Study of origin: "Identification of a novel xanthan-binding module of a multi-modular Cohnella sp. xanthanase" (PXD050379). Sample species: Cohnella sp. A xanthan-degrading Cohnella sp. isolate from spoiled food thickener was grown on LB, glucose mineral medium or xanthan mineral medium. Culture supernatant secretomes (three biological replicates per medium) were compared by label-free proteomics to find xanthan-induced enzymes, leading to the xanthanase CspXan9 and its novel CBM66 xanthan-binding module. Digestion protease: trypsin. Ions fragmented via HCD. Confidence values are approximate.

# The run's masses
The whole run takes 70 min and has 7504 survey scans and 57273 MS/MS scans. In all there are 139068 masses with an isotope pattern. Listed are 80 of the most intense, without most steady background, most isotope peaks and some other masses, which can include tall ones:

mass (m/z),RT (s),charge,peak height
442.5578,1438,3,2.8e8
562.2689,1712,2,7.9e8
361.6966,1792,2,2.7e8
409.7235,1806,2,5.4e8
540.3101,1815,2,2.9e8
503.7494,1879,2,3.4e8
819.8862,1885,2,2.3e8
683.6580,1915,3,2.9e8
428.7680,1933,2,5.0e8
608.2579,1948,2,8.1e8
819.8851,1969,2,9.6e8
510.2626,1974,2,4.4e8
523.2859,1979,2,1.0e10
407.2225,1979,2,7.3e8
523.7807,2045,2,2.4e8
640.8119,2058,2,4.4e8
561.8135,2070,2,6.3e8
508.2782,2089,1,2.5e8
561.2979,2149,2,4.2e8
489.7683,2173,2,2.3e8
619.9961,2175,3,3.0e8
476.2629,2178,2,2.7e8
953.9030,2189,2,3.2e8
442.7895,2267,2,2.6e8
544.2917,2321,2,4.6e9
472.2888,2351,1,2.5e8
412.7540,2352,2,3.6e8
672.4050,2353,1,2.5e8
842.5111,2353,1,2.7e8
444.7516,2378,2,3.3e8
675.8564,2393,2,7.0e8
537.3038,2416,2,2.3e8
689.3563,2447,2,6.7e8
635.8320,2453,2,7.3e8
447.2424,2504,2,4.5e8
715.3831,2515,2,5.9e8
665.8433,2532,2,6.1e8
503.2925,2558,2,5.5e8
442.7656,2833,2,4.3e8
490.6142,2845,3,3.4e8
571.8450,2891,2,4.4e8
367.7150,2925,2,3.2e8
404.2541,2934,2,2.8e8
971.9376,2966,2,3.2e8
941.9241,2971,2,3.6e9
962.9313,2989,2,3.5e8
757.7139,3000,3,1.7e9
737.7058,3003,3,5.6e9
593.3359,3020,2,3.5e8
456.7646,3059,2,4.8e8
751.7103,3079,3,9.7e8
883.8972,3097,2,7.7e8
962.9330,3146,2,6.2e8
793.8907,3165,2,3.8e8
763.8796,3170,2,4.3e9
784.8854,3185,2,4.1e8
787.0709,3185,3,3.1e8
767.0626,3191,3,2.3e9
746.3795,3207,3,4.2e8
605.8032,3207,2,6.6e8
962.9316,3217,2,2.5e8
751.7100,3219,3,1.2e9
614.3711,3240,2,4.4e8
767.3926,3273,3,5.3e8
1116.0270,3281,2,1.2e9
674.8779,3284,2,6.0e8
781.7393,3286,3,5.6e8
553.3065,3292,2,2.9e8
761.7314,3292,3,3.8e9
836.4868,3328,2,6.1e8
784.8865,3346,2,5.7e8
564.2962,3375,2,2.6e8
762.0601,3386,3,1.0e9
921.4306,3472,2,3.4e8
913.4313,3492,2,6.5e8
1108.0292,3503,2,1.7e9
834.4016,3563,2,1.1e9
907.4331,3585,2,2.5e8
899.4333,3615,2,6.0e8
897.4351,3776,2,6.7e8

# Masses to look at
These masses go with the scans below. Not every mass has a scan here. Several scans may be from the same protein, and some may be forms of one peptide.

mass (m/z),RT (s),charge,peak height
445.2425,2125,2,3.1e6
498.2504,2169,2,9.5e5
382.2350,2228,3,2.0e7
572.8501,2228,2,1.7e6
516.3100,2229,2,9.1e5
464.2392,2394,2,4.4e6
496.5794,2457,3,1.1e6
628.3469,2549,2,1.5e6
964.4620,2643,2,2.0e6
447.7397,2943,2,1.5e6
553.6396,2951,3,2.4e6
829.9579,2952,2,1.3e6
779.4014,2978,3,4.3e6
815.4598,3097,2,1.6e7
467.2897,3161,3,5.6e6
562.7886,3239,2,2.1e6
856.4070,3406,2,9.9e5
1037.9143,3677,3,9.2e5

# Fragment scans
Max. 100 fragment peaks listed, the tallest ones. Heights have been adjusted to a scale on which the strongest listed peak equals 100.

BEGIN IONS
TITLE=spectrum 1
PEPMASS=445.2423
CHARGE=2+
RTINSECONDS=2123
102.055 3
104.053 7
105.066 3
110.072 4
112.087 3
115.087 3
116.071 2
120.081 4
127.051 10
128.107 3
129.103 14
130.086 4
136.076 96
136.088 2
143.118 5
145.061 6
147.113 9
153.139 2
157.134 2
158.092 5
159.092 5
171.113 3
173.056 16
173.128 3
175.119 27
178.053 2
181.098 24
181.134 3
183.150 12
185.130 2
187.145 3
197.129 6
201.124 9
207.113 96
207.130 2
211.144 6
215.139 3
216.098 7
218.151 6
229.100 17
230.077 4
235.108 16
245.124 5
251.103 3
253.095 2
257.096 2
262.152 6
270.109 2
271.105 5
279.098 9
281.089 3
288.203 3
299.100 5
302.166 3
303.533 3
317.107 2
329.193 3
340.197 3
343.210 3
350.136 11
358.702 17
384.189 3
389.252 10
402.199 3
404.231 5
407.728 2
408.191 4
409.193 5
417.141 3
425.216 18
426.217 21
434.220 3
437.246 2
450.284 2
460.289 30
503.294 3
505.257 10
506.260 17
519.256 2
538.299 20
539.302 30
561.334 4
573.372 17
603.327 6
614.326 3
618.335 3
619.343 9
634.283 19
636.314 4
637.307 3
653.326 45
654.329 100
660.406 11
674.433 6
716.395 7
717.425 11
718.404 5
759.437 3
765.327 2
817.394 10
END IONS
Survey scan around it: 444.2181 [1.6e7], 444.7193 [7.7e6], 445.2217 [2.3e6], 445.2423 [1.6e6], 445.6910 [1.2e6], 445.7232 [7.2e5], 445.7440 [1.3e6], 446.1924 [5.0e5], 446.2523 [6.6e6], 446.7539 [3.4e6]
Annotated peaks: 175.119 y1, 288.203 y2, 389.252 y3, 460.289 y4, 573.372 y5, 660.406 y6, 717.425 y7, 173.056 b2, 230.077 b3, 317.107 b4, 158.092 y1-NH3, 407.728 y8-H2O++, 299.100 b4-H2O, 145.061 a2, 112.087 immonium R-NH3
Call: GN(deam)GSLATIR
Probability: 90%

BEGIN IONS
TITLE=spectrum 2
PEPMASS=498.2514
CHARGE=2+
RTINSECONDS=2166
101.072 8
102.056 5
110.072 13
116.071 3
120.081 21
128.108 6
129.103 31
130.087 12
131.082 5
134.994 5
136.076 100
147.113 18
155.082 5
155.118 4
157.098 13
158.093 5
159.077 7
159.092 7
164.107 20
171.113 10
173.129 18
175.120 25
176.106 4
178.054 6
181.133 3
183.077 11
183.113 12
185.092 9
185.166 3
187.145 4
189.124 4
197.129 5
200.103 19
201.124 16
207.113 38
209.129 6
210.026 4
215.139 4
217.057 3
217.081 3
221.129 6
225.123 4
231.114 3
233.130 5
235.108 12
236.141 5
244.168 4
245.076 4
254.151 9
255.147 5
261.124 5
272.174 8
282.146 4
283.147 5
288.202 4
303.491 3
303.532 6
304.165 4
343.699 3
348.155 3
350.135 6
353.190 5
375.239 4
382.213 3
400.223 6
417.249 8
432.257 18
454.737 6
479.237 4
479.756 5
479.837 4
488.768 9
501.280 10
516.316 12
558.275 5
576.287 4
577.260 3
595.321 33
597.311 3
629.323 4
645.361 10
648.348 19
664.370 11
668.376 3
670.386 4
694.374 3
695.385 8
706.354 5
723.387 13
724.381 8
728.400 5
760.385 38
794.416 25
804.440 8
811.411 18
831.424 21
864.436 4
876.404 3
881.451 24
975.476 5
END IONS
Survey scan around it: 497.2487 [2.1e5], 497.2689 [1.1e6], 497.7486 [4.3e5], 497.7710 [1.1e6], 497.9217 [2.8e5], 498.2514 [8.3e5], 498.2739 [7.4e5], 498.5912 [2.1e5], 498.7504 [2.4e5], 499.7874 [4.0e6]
Annotated peaks: 175.120 y1, 272.174 y2, 501.280 y4, 648.348 y5, 811.411 y6, 454.737 y7++, 185.092 b2, 348.155 b3, 158.093 y1-NH3, 255.147 y2-NH3, 157.098 a2, 101.072 immonium Q, 120.081 immonium F, 136.076 immonium Y
Call: SPYFTQPR
Probability: 98%

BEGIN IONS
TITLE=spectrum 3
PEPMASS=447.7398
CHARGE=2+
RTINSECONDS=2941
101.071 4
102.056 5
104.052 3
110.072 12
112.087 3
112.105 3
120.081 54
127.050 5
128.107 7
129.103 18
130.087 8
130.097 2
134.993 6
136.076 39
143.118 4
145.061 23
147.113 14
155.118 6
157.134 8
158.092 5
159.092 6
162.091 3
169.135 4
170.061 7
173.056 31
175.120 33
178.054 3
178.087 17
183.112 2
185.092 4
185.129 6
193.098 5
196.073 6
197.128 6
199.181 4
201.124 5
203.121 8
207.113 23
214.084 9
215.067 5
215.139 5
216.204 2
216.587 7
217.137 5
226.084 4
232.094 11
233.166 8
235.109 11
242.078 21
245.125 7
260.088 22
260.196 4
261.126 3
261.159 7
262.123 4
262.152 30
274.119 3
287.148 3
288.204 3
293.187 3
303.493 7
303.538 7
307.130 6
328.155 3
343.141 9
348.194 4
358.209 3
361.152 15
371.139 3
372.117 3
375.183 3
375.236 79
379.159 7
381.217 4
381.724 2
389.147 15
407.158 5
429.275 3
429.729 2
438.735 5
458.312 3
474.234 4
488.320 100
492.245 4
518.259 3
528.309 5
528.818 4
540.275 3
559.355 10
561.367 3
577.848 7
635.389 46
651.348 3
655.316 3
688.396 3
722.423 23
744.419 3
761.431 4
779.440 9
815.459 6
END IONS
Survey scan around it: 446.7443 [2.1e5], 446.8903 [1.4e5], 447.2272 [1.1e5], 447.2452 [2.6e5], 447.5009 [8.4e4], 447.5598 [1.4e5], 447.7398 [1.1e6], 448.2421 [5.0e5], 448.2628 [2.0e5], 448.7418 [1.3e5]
Annotated peaks: 175.120 y1, 262.152 y2, 375.236 y3, 488.320 y4, 635.389 y5, 722.423 y6, 779.440 y7, 173.056 b2, 260.088 b3, 407.158 b4, 158.092 y1-NH3, 245.125 y2-NH3, 358.209 y3-NH3, 761.431 y7-H2O, 381.217 y7-H2O++, 242.078 b3-H2O, 389.147 b4-H2O, 145.061 a2, 232.094 a3, 379.159 a4, 438.735 precursor-H2O++, 183.112 LS-H2O internal, 201.124 LS internal, 207.113 SF-CO internal, 233.166 FL-CO internal, 235.109 SF internal, 261.159 FL internal, 348.194 SFL internal, 112.087 immonium R-NH3, 120.081 immonium F
Call: DGSFLLSR
Probability: 99%

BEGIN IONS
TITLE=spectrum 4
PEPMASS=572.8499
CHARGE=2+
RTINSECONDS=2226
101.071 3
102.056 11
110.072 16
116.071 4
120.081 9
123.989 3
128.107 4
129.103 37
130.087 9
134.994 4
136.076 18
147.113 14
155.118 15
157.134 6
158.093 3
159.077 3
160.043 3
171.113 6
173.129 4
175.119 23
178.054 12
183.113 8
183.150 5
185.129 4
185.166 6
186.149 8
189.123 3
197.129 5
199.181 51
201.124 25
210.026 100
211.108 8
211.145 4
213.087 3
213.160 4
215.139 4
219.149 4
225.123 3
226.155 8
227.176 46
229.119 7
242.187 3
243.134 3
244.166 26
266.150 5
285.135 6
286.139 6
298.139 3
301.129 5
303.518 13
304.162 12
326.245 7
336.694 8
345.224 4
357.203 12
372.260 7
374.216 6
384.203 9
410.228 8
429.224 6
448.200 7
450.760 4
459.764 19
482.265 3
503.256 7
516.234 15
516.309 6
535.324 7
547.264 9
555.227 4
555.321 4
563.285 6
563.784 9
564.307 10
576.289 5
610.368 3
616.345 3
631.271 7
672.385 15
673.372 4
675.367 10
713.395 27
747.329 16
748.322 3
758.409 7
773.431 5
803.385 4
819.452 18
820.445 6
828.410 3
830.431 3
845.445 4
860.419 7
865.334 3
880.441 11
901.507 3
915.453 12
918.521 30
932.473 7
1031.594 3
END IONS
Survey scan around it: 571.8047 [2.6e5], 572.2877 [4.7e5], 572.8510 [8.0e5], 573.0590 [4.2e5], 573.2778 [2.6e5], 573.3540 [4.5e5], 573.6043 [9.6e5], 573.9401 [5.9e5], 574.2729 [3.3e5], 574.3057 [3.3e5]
Annotated peaks: 147.113 y1, 244.166 y2, 372.260 y3, 535.324 y4, 672.385 y5, 336.694 y5++, 819.452 y6, 410.228 y6++, 918.521 y7, 459.764 y7++, 1031.594 y8, 516.309 y8++, 227.176 b2, 326.245 b3, 610.368 b5, 773.431 b6, 129.103 y1-H2O, 130.087 y1-NH3, 226.155 y2-H2O, 901.507 y7-NH3, 199.181 a2, 384.203 VFH internal, 429.224 HYK internal, 448.200 FHY internal, 547.264 VFHY internal, 576.289 FHYK internal, 110.072 immonium H, 120.081 immonium F, 136.076 immonium Y
Call: IIVFHYKPK
Probability: 99%

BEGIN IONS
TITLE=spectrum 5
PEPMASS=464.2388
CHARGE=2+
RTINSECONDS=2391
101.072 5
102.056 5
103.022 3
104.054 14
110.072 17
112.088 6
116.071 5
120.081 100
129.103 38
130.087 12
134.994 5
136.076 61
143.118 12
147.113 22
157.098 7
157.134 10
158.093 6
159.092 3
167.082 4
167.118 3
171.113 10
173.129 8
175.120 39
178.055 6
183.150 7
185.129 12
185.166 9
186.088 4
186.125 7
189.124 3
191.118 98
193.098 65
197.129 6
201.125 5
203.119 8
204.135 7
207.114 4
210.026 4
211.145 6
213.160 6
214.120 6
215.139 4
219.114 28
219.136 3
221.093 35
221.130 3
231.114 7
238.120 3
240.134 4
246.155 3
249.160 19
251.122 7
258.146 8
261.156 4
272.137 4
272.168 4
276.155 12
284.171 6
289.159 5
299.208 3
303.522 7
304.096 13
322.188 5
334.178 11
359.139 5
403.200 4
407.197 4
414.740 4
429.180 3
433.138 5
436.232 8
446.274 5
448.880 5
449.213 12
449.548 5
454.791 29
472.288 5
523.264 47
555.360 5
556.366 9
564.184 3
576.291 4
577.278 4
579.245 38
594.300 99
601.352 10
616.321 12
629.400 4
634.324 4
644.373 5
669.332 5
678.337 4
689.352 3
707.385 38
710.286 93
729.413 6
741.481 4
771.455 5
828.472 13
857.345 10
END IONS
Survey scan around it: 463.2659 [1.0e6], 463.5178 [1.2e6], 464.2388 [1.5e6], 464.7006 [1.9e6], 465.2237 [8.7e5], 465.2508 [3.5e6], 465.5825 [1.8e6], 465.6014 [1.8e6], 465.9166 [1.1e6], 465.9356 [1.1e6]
Annotated peaks: 175.120 y1, 436.232 y3, 523.264 y4, 594.300 y5, 707.385 y6, 221.093 b2, 334.178 b3, 158.093 y1-NH3, 272.137 y2-NH3, 576.291 y5-H2O, 577.278 y5-NH3, 193.098 a2, 112.088 immonium R-NH3, 120.081 immonium F, 136.076 immonium Y
Call: GYIASFNR
Probability: 99%

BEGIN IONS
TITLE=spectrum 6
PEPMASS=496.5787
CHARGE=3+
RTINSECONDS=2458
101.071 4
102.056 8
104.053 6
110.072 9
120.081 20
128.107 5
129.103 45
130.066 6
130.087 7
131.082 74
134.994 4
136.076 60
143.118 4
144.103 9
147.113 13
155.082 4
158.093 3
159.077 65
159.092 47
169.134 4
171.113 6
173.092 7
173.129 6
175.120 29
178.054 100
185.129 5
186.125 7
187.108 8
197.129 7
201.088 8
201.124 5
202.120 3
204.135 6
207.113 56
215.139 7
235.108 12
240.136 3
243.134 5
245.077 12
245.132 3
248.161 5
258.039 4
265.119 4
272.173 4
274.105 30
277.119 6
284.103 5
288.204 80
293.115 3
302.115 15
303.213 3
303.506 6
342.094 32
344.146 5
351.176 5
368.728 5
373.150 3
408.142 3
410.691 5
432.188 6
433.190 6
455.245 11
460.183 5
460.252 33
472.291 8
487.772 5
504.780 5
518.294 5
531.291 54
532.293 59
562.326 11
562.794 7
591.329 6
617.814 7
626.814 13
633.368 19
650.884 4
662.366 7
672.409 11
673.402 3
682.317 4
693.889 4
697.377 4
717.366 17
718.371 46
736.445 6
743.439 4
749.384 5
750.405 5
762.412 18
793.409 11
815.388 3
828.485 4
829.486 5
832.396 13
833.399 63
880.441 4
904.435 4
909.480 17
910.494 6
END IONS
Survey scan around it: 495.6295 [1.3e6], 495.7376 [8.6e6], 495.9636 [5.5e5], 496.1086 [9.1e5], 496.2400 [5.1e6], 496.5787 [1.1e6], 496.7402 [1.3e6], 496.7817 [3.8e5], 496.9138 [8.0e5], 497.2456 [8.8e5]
Annotated peaks: 175.120 y1, 303.213 y2, 562.326 y5, 633.368 y6, 762.412 y7, 909.480 y8, 455.245 y8++, 504.780 y9++, 626.814 y11++, 235.108 b2, 158.093 y1-NH3, 617.814 y11-H2O++, 207.113 a2, 102.056 immonium E, 120.081 immonium F, 136.076 immonium Y
Call: AYEDVFEATGTKR via the M+1 peak
Probability: 95%

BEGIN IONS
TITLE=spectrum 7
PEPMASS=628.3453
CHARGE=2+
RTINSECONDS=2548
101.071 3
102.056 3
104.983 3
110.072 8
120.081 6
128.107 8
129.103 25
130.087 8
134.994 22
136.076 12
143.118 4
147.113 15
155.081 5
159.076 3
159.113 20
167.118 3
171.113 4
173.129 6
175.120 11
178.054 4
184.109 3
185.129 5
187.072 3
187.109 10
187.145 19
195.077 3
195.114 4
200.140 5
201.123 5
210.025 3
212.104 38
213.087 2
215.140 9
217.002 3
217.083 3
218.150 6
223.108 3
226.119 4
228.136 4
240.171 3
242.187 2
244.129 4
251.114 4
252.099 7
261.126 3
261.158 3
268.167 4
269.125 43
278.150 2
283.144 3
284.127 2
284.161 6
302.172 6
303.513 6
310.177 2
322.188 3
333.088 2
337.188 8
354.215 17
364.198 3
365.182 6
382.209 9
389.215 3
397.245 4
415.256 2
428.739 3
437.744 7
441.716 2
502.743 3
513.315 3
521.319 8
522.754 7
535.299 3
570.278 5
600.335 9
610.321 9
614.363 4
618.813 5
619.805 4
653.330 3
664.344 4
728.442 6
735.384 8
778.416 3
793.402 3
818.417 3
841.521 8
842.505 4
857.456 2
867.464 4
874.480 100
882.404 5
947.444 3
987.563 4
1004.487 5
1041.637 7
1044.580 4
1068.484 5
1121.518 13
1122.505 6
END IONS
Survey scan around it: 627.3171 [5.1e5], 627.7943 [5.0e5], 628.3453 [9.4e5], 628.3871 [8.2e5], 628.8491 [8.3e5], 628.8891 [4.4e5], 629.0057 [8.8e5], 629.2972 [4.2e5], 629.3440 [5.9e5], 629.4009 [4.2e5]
Annotated peaks: 175.120 y1, 614.363 y6, 389.215 y7++, 874.480 y8, 437.744 y8++, 987.563 y9, 1044.580 y10, 212.104 b2, 269.125 b3, 382.209 b4, 857.456 y8-NH3, 428.739 y8-H2O++, 195.077 b2-NH3, 251.114 b3-H2O, 252.099 b3-NH3, 364.198 b4-H2O, 365.182 b4-NH3, 184.109 a2, 354.215 a4, 268.167 PGI internal, 136.076 immonium Y
Call: NPGIPYSAAPIR
Probability: 90%

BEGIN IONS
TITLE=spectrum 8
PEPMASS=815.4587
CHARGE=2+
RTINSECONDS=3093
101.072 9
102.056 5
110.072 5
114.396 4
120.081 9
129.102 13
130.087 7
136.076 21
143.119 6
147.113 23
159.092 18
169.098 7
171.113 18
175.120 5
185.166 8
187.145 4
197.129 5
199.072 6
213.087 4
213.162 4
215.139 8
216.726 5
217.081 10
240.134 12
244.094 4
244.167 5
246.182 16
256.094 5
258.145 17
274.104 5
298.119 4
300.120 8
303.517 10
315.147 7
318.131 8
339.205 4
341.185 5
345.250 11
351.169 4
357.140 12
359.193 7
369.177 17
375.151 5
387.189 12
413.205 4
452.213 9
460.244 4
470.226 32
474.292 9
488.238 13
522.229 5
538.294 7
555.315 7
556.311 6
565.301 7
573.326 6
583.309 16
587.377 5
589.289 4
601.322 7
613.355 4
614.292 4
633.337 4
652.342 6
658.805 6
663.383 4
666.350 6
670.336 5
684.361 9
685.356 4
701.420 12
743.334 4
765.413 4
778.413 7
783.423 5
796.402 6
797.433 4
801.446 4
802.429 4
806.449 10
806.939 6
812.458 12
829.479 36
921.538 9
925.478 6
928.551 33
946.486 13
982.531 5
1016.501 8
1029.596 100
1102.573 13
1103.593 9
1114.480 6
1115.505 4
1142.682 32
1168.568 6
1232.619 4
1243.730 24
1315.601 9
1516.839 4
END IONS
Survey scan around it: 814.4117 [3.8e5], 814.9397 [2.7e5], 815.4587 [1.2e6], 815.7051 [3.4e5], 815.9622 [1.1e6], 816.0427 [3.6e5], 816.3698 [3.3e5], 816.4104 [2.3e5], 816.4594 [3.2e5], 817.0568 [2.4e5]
Annotated peaks: 147.113 y1, 246.182 y2, 345.250 y3, 474.292 y4, 587.377 y5, 701.420 y6, 829.479 y7, 928.551 y8, 1029.596 y9, 1142.682 y10, 1243.730 y11, 1516.839 y14, 171.113 b2, 258.145 b3, 387.189 b4, 488.238 b5, 601.322 b6, 801.446 b8, 129.102 y1-H2O, 130.087 y1-NH3, 812.458 y7-NH3, 240.134 b3-H2O, 369.177 b4-H2O, 470.226 b5-H2O, 583.309 b6-H2O, 684.361 b7-H2O, 783.423 b8-H2O, 143.119 a2, 359.193 a4, 460.244 a5, 573.326 a6, 806.449 precursor-H2O++, 806.939 precursor-NH3++, 187.145 TI-CO internal, 197.129 TI-H2O internal, 199.072 SE-H2O internal, 215.139 TI internal, 217.081 SE internal, 256.094 GSE-H2O internal, 274.104 GSE internal, 300.120 SET-H2O internal, 318.131 SET internal, 375.151 GSET internal, 101.072 immonium Q, 102.056 immonium E
Call: LGSETITVQNLEVVK
Probability: 99%

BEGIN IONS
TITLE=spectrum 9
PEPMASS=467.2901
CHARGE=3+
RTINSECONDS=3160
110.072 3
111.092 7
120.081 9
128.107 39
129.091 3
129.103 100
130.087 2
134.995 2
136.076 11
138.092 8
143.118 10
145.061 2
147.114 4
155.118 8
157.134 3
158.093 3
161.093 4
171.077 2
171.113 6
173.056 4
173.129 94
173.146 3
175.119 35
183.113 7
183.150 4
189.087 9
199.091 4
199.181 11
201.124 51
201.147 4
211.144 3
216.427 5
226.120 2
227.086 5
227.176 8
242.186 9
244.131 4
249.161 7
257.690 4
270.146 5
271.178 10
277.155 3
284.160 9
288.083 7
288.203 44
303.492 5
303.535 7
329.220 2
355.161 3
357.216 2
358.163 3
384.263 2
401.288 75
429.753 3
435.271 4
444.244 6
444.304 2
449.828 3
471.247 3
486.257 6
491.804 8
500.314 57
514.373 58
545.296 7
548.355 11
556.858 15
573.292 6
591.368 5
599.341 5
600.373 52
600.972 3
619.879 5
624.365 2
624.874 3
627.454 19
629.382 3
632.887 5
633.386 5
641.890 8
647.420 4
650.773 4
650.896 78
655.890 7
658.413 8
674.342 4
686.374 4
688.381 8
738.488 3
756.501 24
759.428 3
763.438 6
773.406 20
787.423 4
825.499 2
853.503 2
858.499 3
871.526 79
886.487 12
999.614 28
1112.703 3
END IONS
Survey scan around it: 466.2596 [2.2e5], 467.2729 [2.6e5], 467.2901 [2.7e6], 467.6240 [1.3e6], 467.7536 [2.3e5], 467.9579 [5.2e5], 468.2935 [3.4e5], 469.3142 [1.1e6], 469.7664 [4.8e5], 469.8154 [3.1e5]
Annotated peaks: 175.119 y1, 288.203 y2, 401.288 y3, 201.147 y3++, 514.373 y4, 257.690 y4++, 999.614 y8, 500.314 y8++, 1112.703 y9, 556.858 y9++, 201.124 b3++, 886.487 b7, 158.093 y1-NH3, 271.178 y2-NH3, 384.263 y3-NH3, 491.804 y8-NH3++, 548.355 y9-NH3++, 858.499 a7
Call: MRLVTERLIIR
Probability: 85%

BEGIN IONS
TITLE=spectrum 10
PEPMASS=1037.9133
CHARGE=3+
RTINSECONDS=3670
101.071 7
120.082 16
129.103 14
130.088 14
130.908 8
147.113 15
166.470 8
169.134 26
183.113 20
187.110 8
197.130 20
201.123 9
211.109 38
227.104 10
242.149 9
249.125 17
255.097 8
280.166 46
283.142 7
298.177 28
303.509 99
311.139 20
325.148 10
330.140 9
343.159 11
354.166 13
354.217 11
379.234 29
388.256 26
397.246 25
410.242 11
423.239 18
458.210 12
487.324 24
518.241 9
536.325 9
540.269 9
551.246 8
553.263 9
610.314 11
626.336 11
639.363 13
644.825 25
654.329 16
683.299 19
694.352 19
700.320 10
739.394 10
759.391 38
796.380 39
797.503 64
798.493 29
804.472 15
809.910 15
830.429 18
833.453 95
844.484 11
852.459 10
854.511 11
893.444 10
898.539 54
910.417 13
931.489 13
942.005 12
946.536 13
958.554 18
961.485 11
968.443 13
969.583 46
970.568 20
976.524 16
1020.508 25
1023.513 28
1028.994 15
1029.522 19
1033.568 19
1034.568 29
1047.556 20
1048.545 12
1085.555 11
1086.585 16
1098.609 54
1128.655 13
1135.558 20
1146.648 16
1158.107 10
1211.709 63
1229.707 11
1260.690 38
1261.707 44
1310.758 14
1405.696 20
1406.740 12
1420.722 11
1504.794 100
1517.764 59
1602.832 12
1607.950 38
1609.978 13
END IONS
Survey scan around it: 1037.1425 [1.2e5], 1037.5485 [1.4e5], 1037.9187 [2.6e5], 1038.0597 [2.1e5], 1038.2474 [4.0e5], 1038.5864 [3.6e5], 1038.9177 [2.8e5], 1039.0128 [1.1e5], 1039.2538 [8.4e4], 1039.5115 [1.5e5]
Annotated peaks: 147.113 y1, 388.256 y3, 487.324 y4, 797.503 y7, 898.539 y8, 969.583 y9, 1098.609 y10, 1211.709 y11, 1310.758 y12, 1607.950 y15, 804.472 y15++, 976.524 b9, 1047.556 b10, 610.314 b12++, 1405.696 b14, 1504.794 b15, 1158.107 b23++, 129.103 y1-H2O, 130.088 y1-NH3, 644.825 b13-H2O++, 694.352 b14-H2O++, 942.005 b19-H2O++, 280.166 PVT-H2O internal, 298.177 PVT internal, 397.246 VPVT internal, 410.242 PNVV internal, 101.071 immonium Q, 120.082 immonium F
Call: KLGMTQVFAADGSVVPVTVIEATPNVVLQK
Probability: 90%

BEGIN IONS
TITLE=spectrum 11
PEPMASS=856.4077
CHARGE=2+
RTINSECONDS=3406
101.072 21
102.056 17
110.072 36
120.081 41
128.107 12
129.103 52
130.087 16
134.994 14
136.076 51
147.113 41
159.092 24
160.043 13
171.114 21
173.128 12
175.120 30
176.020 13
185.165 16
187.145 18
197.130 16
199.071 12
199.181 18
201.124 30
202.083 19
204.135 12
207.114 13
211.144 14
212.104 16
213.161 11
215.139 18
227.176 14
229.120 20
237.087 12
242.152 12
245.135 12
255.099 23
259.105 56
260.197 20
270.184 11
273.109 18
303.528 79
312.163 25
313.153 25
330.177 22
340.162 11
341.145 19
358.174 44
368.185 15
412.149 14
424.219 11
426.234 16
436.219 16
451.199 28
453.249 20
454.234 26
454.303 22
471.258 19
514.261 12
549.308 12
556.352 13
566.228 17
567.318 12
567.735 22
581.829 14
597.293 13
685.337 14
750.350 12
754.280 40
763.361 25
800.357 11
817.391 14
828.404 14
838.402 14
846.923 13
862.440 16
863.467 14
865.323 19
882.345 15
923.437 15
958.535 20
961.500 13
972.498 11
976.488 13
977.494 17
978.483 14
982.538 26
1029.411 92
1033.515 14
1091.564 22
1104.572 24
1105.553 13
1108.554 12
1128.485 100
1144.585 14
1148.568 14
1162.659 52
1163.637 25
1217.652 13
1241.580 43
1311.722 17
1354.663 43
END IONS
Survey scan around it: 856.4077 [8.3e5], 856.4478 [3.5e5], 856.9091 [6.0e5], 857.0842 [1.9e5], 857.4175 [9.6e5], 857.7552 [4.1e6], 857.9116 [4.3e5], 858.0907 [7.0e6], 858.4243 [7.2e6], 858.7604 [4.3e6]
Annotated peaks: 147.113 y1, 204.135 y2, 451.199 y4, 566.228 y5, 754.280 y7, 882.345 y8, 1029.411 y9, 1128.485 y10, 1241.580 y11, 1354.663 y12, 202.083 b2, 259.105 b3, 358.174 b4, 471.258 b5, 958.535 b9, 129.103 y1-H2O, 130.087 y1-NH3, 865.323 y8-NH3, 340.162 b4-H2O, 341.145 b4-NH3, 453.249 b5-H2O, 454.234 b5-NH3, 567.318 b6-NH3, 330.177 a4, 270.184 GVL internal, 101.072 immonium Q, 120.081 immonium F
Call: SNGVLIVFQGMDC(cam)SGK
Probability: 90%

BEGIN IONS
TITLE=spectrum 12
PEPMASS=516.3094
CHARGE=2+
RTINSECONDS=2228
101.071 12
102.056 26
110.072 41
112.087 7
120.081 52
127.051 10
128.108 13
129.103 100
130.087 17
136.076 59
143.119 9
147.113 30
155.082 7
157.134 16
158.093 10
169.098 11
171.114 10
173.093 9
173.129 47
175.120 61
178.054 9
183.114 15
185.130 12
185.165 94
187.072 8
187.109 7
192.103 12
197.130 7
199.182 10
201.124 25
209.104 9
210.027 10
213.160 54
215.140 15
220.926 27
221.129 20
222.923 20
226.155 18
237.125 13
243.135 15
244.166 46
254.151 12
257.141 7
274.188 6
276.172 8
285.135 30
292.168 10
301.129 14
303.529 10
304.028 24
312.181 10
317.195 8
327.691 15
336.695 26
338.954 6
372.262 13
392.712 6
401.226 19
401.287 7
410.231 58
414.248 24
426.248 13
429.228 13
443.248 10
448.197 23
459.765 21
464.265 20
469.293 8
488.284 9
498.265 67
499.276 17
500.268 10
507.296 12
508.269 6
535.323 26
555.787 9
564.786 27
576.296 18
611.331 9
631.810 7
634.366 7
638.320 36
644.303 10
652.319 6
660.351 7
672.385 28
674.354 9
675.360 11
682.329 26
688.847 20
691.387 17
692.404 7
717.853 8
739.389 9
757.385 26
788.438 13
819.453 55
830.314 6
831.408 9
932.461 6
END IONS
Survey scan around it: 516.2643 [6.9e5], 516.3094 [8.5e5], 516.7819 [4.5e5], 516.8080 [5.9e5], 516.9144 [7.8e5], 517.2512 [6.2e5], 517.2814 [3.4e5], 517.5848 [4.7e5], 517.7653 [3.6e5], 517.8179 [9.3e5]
Compared with scan 4, this peptide measures about 113.08 Da lighter. The two peak together, so the shorter may have broken off the longer in the ion source. The peaks in common include that scan's y2, y3, y4, y5, y5++, y6, y6++ and y7++. Shifted by that mass: scan 4's b3 to 213.160 (b2 here), b6 to 660.351 (b5 here).
Annotated peaks: 147.113 y1, 244.166 y2, 372.262 y3, 535.323 y4, 672.385 y5, 336.695 y5++, 819.453 y6, 410.231 y6++, 459.765 y7++, 213.160 b2, 660.351 b5, 129.103 y1-H2O, 130.087 y1-NH3, 226.155 y2-H2O, 185.165 a2, 507.296 precursor-H2O++, 429.228 HYK internal, 448.197 FHY internal, 576.296 FHYK internal, 110.072 immonium H, 120.081 immonium F, 136.076 immonium Y
Call: IVFHYKPK
Probability: 99%

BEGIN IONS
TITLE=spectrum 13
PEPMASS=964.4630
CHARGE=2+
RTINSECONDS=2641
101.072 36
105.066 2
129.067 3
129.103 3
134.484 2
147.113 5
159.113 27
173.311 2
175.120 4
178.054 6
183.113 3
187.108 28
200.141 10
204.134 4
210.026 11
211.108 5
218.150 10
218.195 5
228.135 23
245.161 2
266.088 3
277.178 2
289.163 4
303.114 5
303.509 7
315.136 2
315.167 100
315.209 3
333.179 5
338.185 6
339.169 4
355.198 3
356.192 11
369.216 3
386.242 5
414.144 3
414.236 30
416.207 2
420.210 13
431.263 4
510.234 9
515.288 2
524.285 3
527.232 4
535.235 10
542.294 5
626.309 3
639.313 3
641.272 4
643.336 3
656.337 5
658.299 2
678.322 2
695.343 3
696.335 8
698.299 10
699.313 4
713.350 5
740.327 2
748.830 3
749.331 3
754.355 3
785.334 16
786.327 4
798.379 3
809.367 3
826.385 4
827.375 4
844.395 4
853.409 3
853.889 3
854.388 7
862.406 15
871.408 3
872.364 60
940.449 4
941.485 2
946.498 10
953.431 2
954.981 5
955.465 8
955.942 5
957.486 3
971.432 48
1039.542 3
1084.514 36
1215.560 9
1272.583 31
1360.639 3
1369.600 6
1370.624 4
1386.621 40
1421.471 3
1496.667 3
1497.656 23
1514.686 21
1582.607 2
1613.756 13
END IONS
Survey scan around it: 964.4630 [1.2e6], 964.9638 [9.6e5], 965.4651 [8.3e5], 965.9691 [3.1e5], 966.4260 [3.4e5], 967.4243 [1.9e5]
Annotated peaks: 175.120 y1, 957.486 y10, 1386.621 y15, 1514.686 y16, 1613.756 y17, 200.141 b2, 315.167 b3, 414.236 b4, 542.294 b5, 971.432 b10, 940.449 y10-NH3, 1369.600 y15-NH3, 1496.667 y16-H2O, 1497.656 y16-NH3, 748.830 y16-H2O++, 749.331 y16-NH3++, 798.379 y17-H2O++, 183.113 b2-NH3, 524.285 b5-H2O, 953.431 b10-H2O, 386.242 a4, 955.465 precursor-H2O++, 955.942 precursor-NH3++, 101.072 immonium Q
Call: KADVQQ(deam)ADGGGEAGDGKPAR
Probability: 45%

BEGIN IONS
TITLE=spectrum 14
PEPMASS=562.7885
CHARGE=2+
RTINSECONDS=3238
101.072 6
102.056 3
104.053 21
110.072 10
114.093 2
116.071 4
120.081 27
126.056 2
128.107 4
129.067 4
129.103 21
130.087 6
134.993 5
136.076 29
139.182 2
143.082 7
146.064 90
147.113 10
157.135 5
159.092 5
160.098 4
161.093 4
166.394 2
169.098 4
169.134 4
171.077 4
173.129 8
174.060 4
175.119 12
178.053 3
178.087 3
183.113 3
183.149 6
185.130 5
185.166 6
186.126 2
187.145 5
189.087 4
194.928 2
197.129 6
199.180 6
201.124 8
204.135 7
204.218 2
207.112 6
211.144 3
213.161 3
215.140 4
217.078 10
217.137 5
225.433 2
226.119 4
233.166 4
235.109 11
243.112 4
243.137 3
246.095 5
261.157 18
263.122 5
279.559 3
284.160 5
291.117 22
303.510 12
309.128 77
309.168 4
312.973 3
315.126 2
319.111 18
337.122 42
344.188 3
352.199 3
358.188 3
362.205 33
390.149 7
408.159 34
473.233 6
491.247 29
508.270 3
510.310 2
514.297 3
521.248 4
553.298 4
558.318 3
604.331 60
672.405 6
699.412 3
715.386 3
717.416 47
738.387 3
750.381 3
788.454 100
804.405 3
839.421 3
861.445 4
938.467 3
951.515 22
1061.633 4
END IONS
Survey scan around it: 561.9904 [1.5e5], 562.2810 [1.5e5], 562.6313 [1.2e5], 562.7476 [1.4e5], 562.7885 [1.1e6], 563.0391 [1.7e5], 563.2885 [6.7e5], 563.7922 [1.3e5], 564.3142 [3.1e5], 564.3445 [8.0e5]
Annotated peaks: 147.113 y1, 204.135 y2, 261.157 y3, 362.205 y4, 491.247 y5, 604.331 y6, 717.416 y7, 788.454 y8, 951.515 y9, 174.060 b1, 337.122 b2, 408.159 b3, 521.248 b4, 129.103 y1-H2O, 130.087 y1-NH3, 186.126 y2-H2O, 473.233 y5-H2O, 699.412 y7-H2O, 319.111 b2-H2O, 390.149 b3-H2O, 146.064 a1, 309.128 a2, 157.135 AI-CO internal, 185.130 AI internal, 207.112 YA-CO internal, 215.140 IE-CO internal, 235.109 YA internal, 243.137 IE internal, 102.056 immonium E, 104.053 immonium M, 136.076 immonium Y
Call: (ac)-MYAIIETGGK
Probability: 99%

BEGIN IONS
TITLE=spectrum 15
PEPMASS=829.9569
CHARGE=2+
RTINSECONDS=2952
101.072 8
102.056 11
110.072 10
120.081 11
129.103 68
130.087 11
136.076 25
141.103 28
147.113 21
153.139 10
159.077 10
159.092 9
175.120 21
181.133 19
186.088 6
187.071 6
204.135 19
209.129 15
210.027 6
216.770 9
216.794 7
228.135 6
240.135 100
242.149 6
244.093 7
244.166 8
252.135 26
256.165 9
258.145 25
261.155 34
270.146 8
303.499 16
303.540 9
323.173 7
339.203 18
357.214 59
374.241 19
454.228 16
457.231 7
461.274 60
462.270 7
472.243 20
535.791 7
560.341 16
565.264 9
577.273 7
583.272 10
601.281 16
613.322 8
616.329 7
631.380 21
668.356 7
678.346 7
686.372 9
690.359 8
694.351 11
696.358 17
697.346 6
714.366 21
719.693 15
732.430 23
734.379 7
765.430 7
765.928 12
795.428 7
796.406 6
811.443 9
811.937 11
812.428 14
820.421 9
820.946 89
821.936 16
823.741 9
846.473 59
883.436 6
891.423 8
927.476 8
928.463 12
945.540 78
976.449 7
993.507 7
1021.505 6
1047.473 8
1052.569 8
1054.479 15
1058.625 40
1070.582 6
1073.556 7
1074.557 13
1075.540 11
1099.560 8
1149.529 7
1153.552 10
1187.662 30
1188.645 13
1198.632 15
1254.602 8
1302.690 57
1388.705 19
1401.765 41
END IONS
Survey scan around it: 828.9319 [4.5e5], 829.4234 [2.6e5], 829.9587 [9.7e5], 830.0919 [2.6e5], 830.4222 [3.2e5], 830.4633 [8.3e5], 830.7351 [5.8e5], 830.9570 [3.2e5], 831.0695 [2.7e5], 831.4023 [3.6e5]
Annotated peaks: 147.113 y1, 204.135 y2, 261.155 y3, 374.241 y4, 461.274 y5, 560.341 y6, 631.380 y7, 732.430 y8, 846.473 y9, 945.540 y10, 1058.625 y11, 1187.662 y12, 1302.690 y13, 1401.765 y14, 765.430 y15++, 258.145 b2, 357.214 b3, 472.243 b4, 601.281 b5, 714.366 b6, 927.476 b8, 1099.560 b10, 1198.632 b11, 129.103 y1-H2O, 130.087 y1-NH3, 240.135 b2-H2O, 339.203 b3-H2O, 454.228 b4-H2O, 583.272 b5-H2O, 696.358 b6-H2O, 697.346 b6-NH3, 795.428 b7-H2O, 796.406 b7-NH3, 102.056 a1, 686.372 a6, 820.946 precursor-H2O++, 228.135 LGG internal, 457.231 VDEI internal, 765.928 y15++ isotope
Call: EKVDEIVNTAVSLGGK
Probability: 99%

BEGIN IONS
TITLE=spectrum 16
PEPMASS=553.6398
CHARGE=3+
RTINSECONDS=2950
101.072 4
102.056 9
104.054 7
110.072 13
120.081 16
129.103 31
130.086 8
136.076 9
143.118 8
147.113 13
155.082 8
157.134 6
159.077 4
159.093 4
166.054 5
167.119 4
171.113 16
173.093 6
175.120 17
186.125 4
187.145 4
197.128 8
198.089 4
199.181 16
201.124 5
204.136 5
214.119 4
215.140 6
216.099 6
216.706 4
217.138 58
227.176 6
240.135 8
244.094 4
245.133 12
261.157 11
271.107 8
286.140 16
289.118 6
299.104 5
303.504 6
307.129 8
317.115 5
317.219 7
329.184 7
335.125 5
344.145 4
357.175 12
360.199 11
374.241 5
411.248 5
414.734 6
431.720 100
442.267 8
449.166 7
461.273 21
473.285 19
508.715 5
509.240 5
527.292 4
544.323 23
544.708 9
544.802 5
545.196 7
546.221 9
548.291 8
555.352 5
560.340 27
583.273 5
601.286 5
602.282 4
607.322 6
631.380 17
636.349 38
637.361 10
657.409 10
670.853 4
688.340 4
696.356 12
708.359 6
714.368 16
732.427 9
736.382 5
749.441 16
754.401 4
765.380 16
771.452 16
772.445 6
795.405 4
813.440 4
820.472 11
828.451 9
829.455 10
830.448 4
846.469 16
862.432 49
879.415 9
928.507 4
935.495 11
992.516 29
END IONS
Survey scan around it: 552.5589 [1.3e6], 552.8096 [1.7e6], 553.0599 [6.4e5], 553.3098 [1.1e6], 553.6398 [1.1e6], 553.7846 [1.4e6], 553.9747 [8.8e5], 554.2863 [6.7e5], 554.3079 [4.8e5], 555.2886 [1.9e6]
The same neutral mass as scan 15, at another charge and at about the same time. Shared peaks include scan 15's y2, y3, y4, y5, y6, y7, y8 and y9.
Annotated peaks: 147.113 y1, 204.136 y2, 261.157 y3, 374.241 y4, 461.273 y5, 560.340 y6, 631.380 y7, 732.427 y8, 846.469 y9, 601.286 b5, 714.368 b6, 813.440 b7, 129.103 y1-H2O, 130.086 y1-NH3, 186.125 y2-H2O, 828.451 y9-H2O, 414.734 y9-H2O++, 928.507 y10-NH3, 240.135 b2-H2O, 583.273 b5-H2O, 696.356 b6-H2O, 102.056 a1, 344.145 VDE internal, 829.455 y9-H2O isotope
Call: EKVDEIVNTAVSLGGK
Probability: 99%

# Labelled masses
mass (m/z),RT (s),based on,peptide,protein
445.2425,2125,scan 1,GN(deam)GSLATIR,rplC
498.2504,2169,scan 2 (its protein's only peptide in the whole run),SPYFTQPR,xseA (rests on one peptide)
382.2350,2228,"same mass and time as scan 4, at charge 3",IIVFHYKPK,rplU
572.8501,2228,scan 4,IIVFHYKPK,rplU
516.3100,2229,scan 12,IVFHYKPK,rplU
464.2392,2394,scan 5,GYIASFNR,Polyphosphate kinase-2-related domain-containing protein (A0ABT6TAI5)
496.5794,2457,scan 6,AYEDVFEATGTKR via the M+1 peak,Polyphosphate kinase-2-related domain-containing protein (A0ABT6TAI5)
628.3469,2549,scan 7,NPGIPYSAAPIR,murD
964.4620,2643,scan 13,KADVQQ(deam)ADGGGEAGDGKPAR (only a guess),"Polyphosphate kinase-2-related domain-containing protein (A0ABT6TAI5), if the peptide is right"
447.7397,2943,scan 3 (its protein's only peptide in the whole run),DGSFLLSR,ABC transporter substrate-binding protein (A0ABT6TJ64) (rests on one peptide)
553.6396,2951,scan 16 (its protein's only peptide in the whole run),EKVDEIVNTAVSLGGK,Glyoxalase/Bleomycin resistance-like N-terminal domain-containing protein (A0A3D9JMA9) (rests on one peptide)
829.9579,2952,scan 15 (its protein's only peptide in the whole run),EKVDEIVNTAVSLGGK,Glyoxalase/Bleomycin resistance-like N-terminal domain-containing protein (A0A3D9JMA9) (rests on one peptide)
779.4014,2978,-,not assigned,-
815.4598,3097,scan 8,LGSETITVQNLEVVK,rplC
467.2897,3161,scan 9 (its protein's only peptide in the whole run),MRLVTERLIIR,RimJ/RimL family protein N-acetyltransferase (A0A3D9ICS2) (rests on one peptide)
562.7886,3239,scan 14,(ac)-MYAIIETGGK,rplU
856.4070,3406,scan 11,SNGVLIVFQGMDC(cam)SGK,Polyphosphate kinase-2-related domain-containing protein (A0ABT6TAI5)
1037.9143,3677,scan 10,KLGMTQVFAADGSVVPVTVIEATPNVVLQK,rplC

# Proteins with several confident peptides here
- Scans 1, 8 and 10: 3 peptides of Large ribosomal subunit protein uL3 (rplC, A0ABT6TAM5, Cohnella hashimotonis). These scans cover residues 8-37, 139-147 and 162-176 of its 206 residues.
- Scans 4, 12 and 14: 3 peptides of Large ribosomal subunit protein bL21 (rplU, A0ABT6TDL0, Cohnella hashimotonis). These scans cover residues 1-10 and 72-80 of its 103 residues.
- Scans 5, 6 and 11: 3 peptides of Polyphosphate kinase-2-related domain-containing protein (KB449_02715, A0ABT6TAI5, Cohnella hashimotonis). These scans cover residues 55-70, 115-122 and 209-221 of its 528 residues. Scan 13 may belong here too.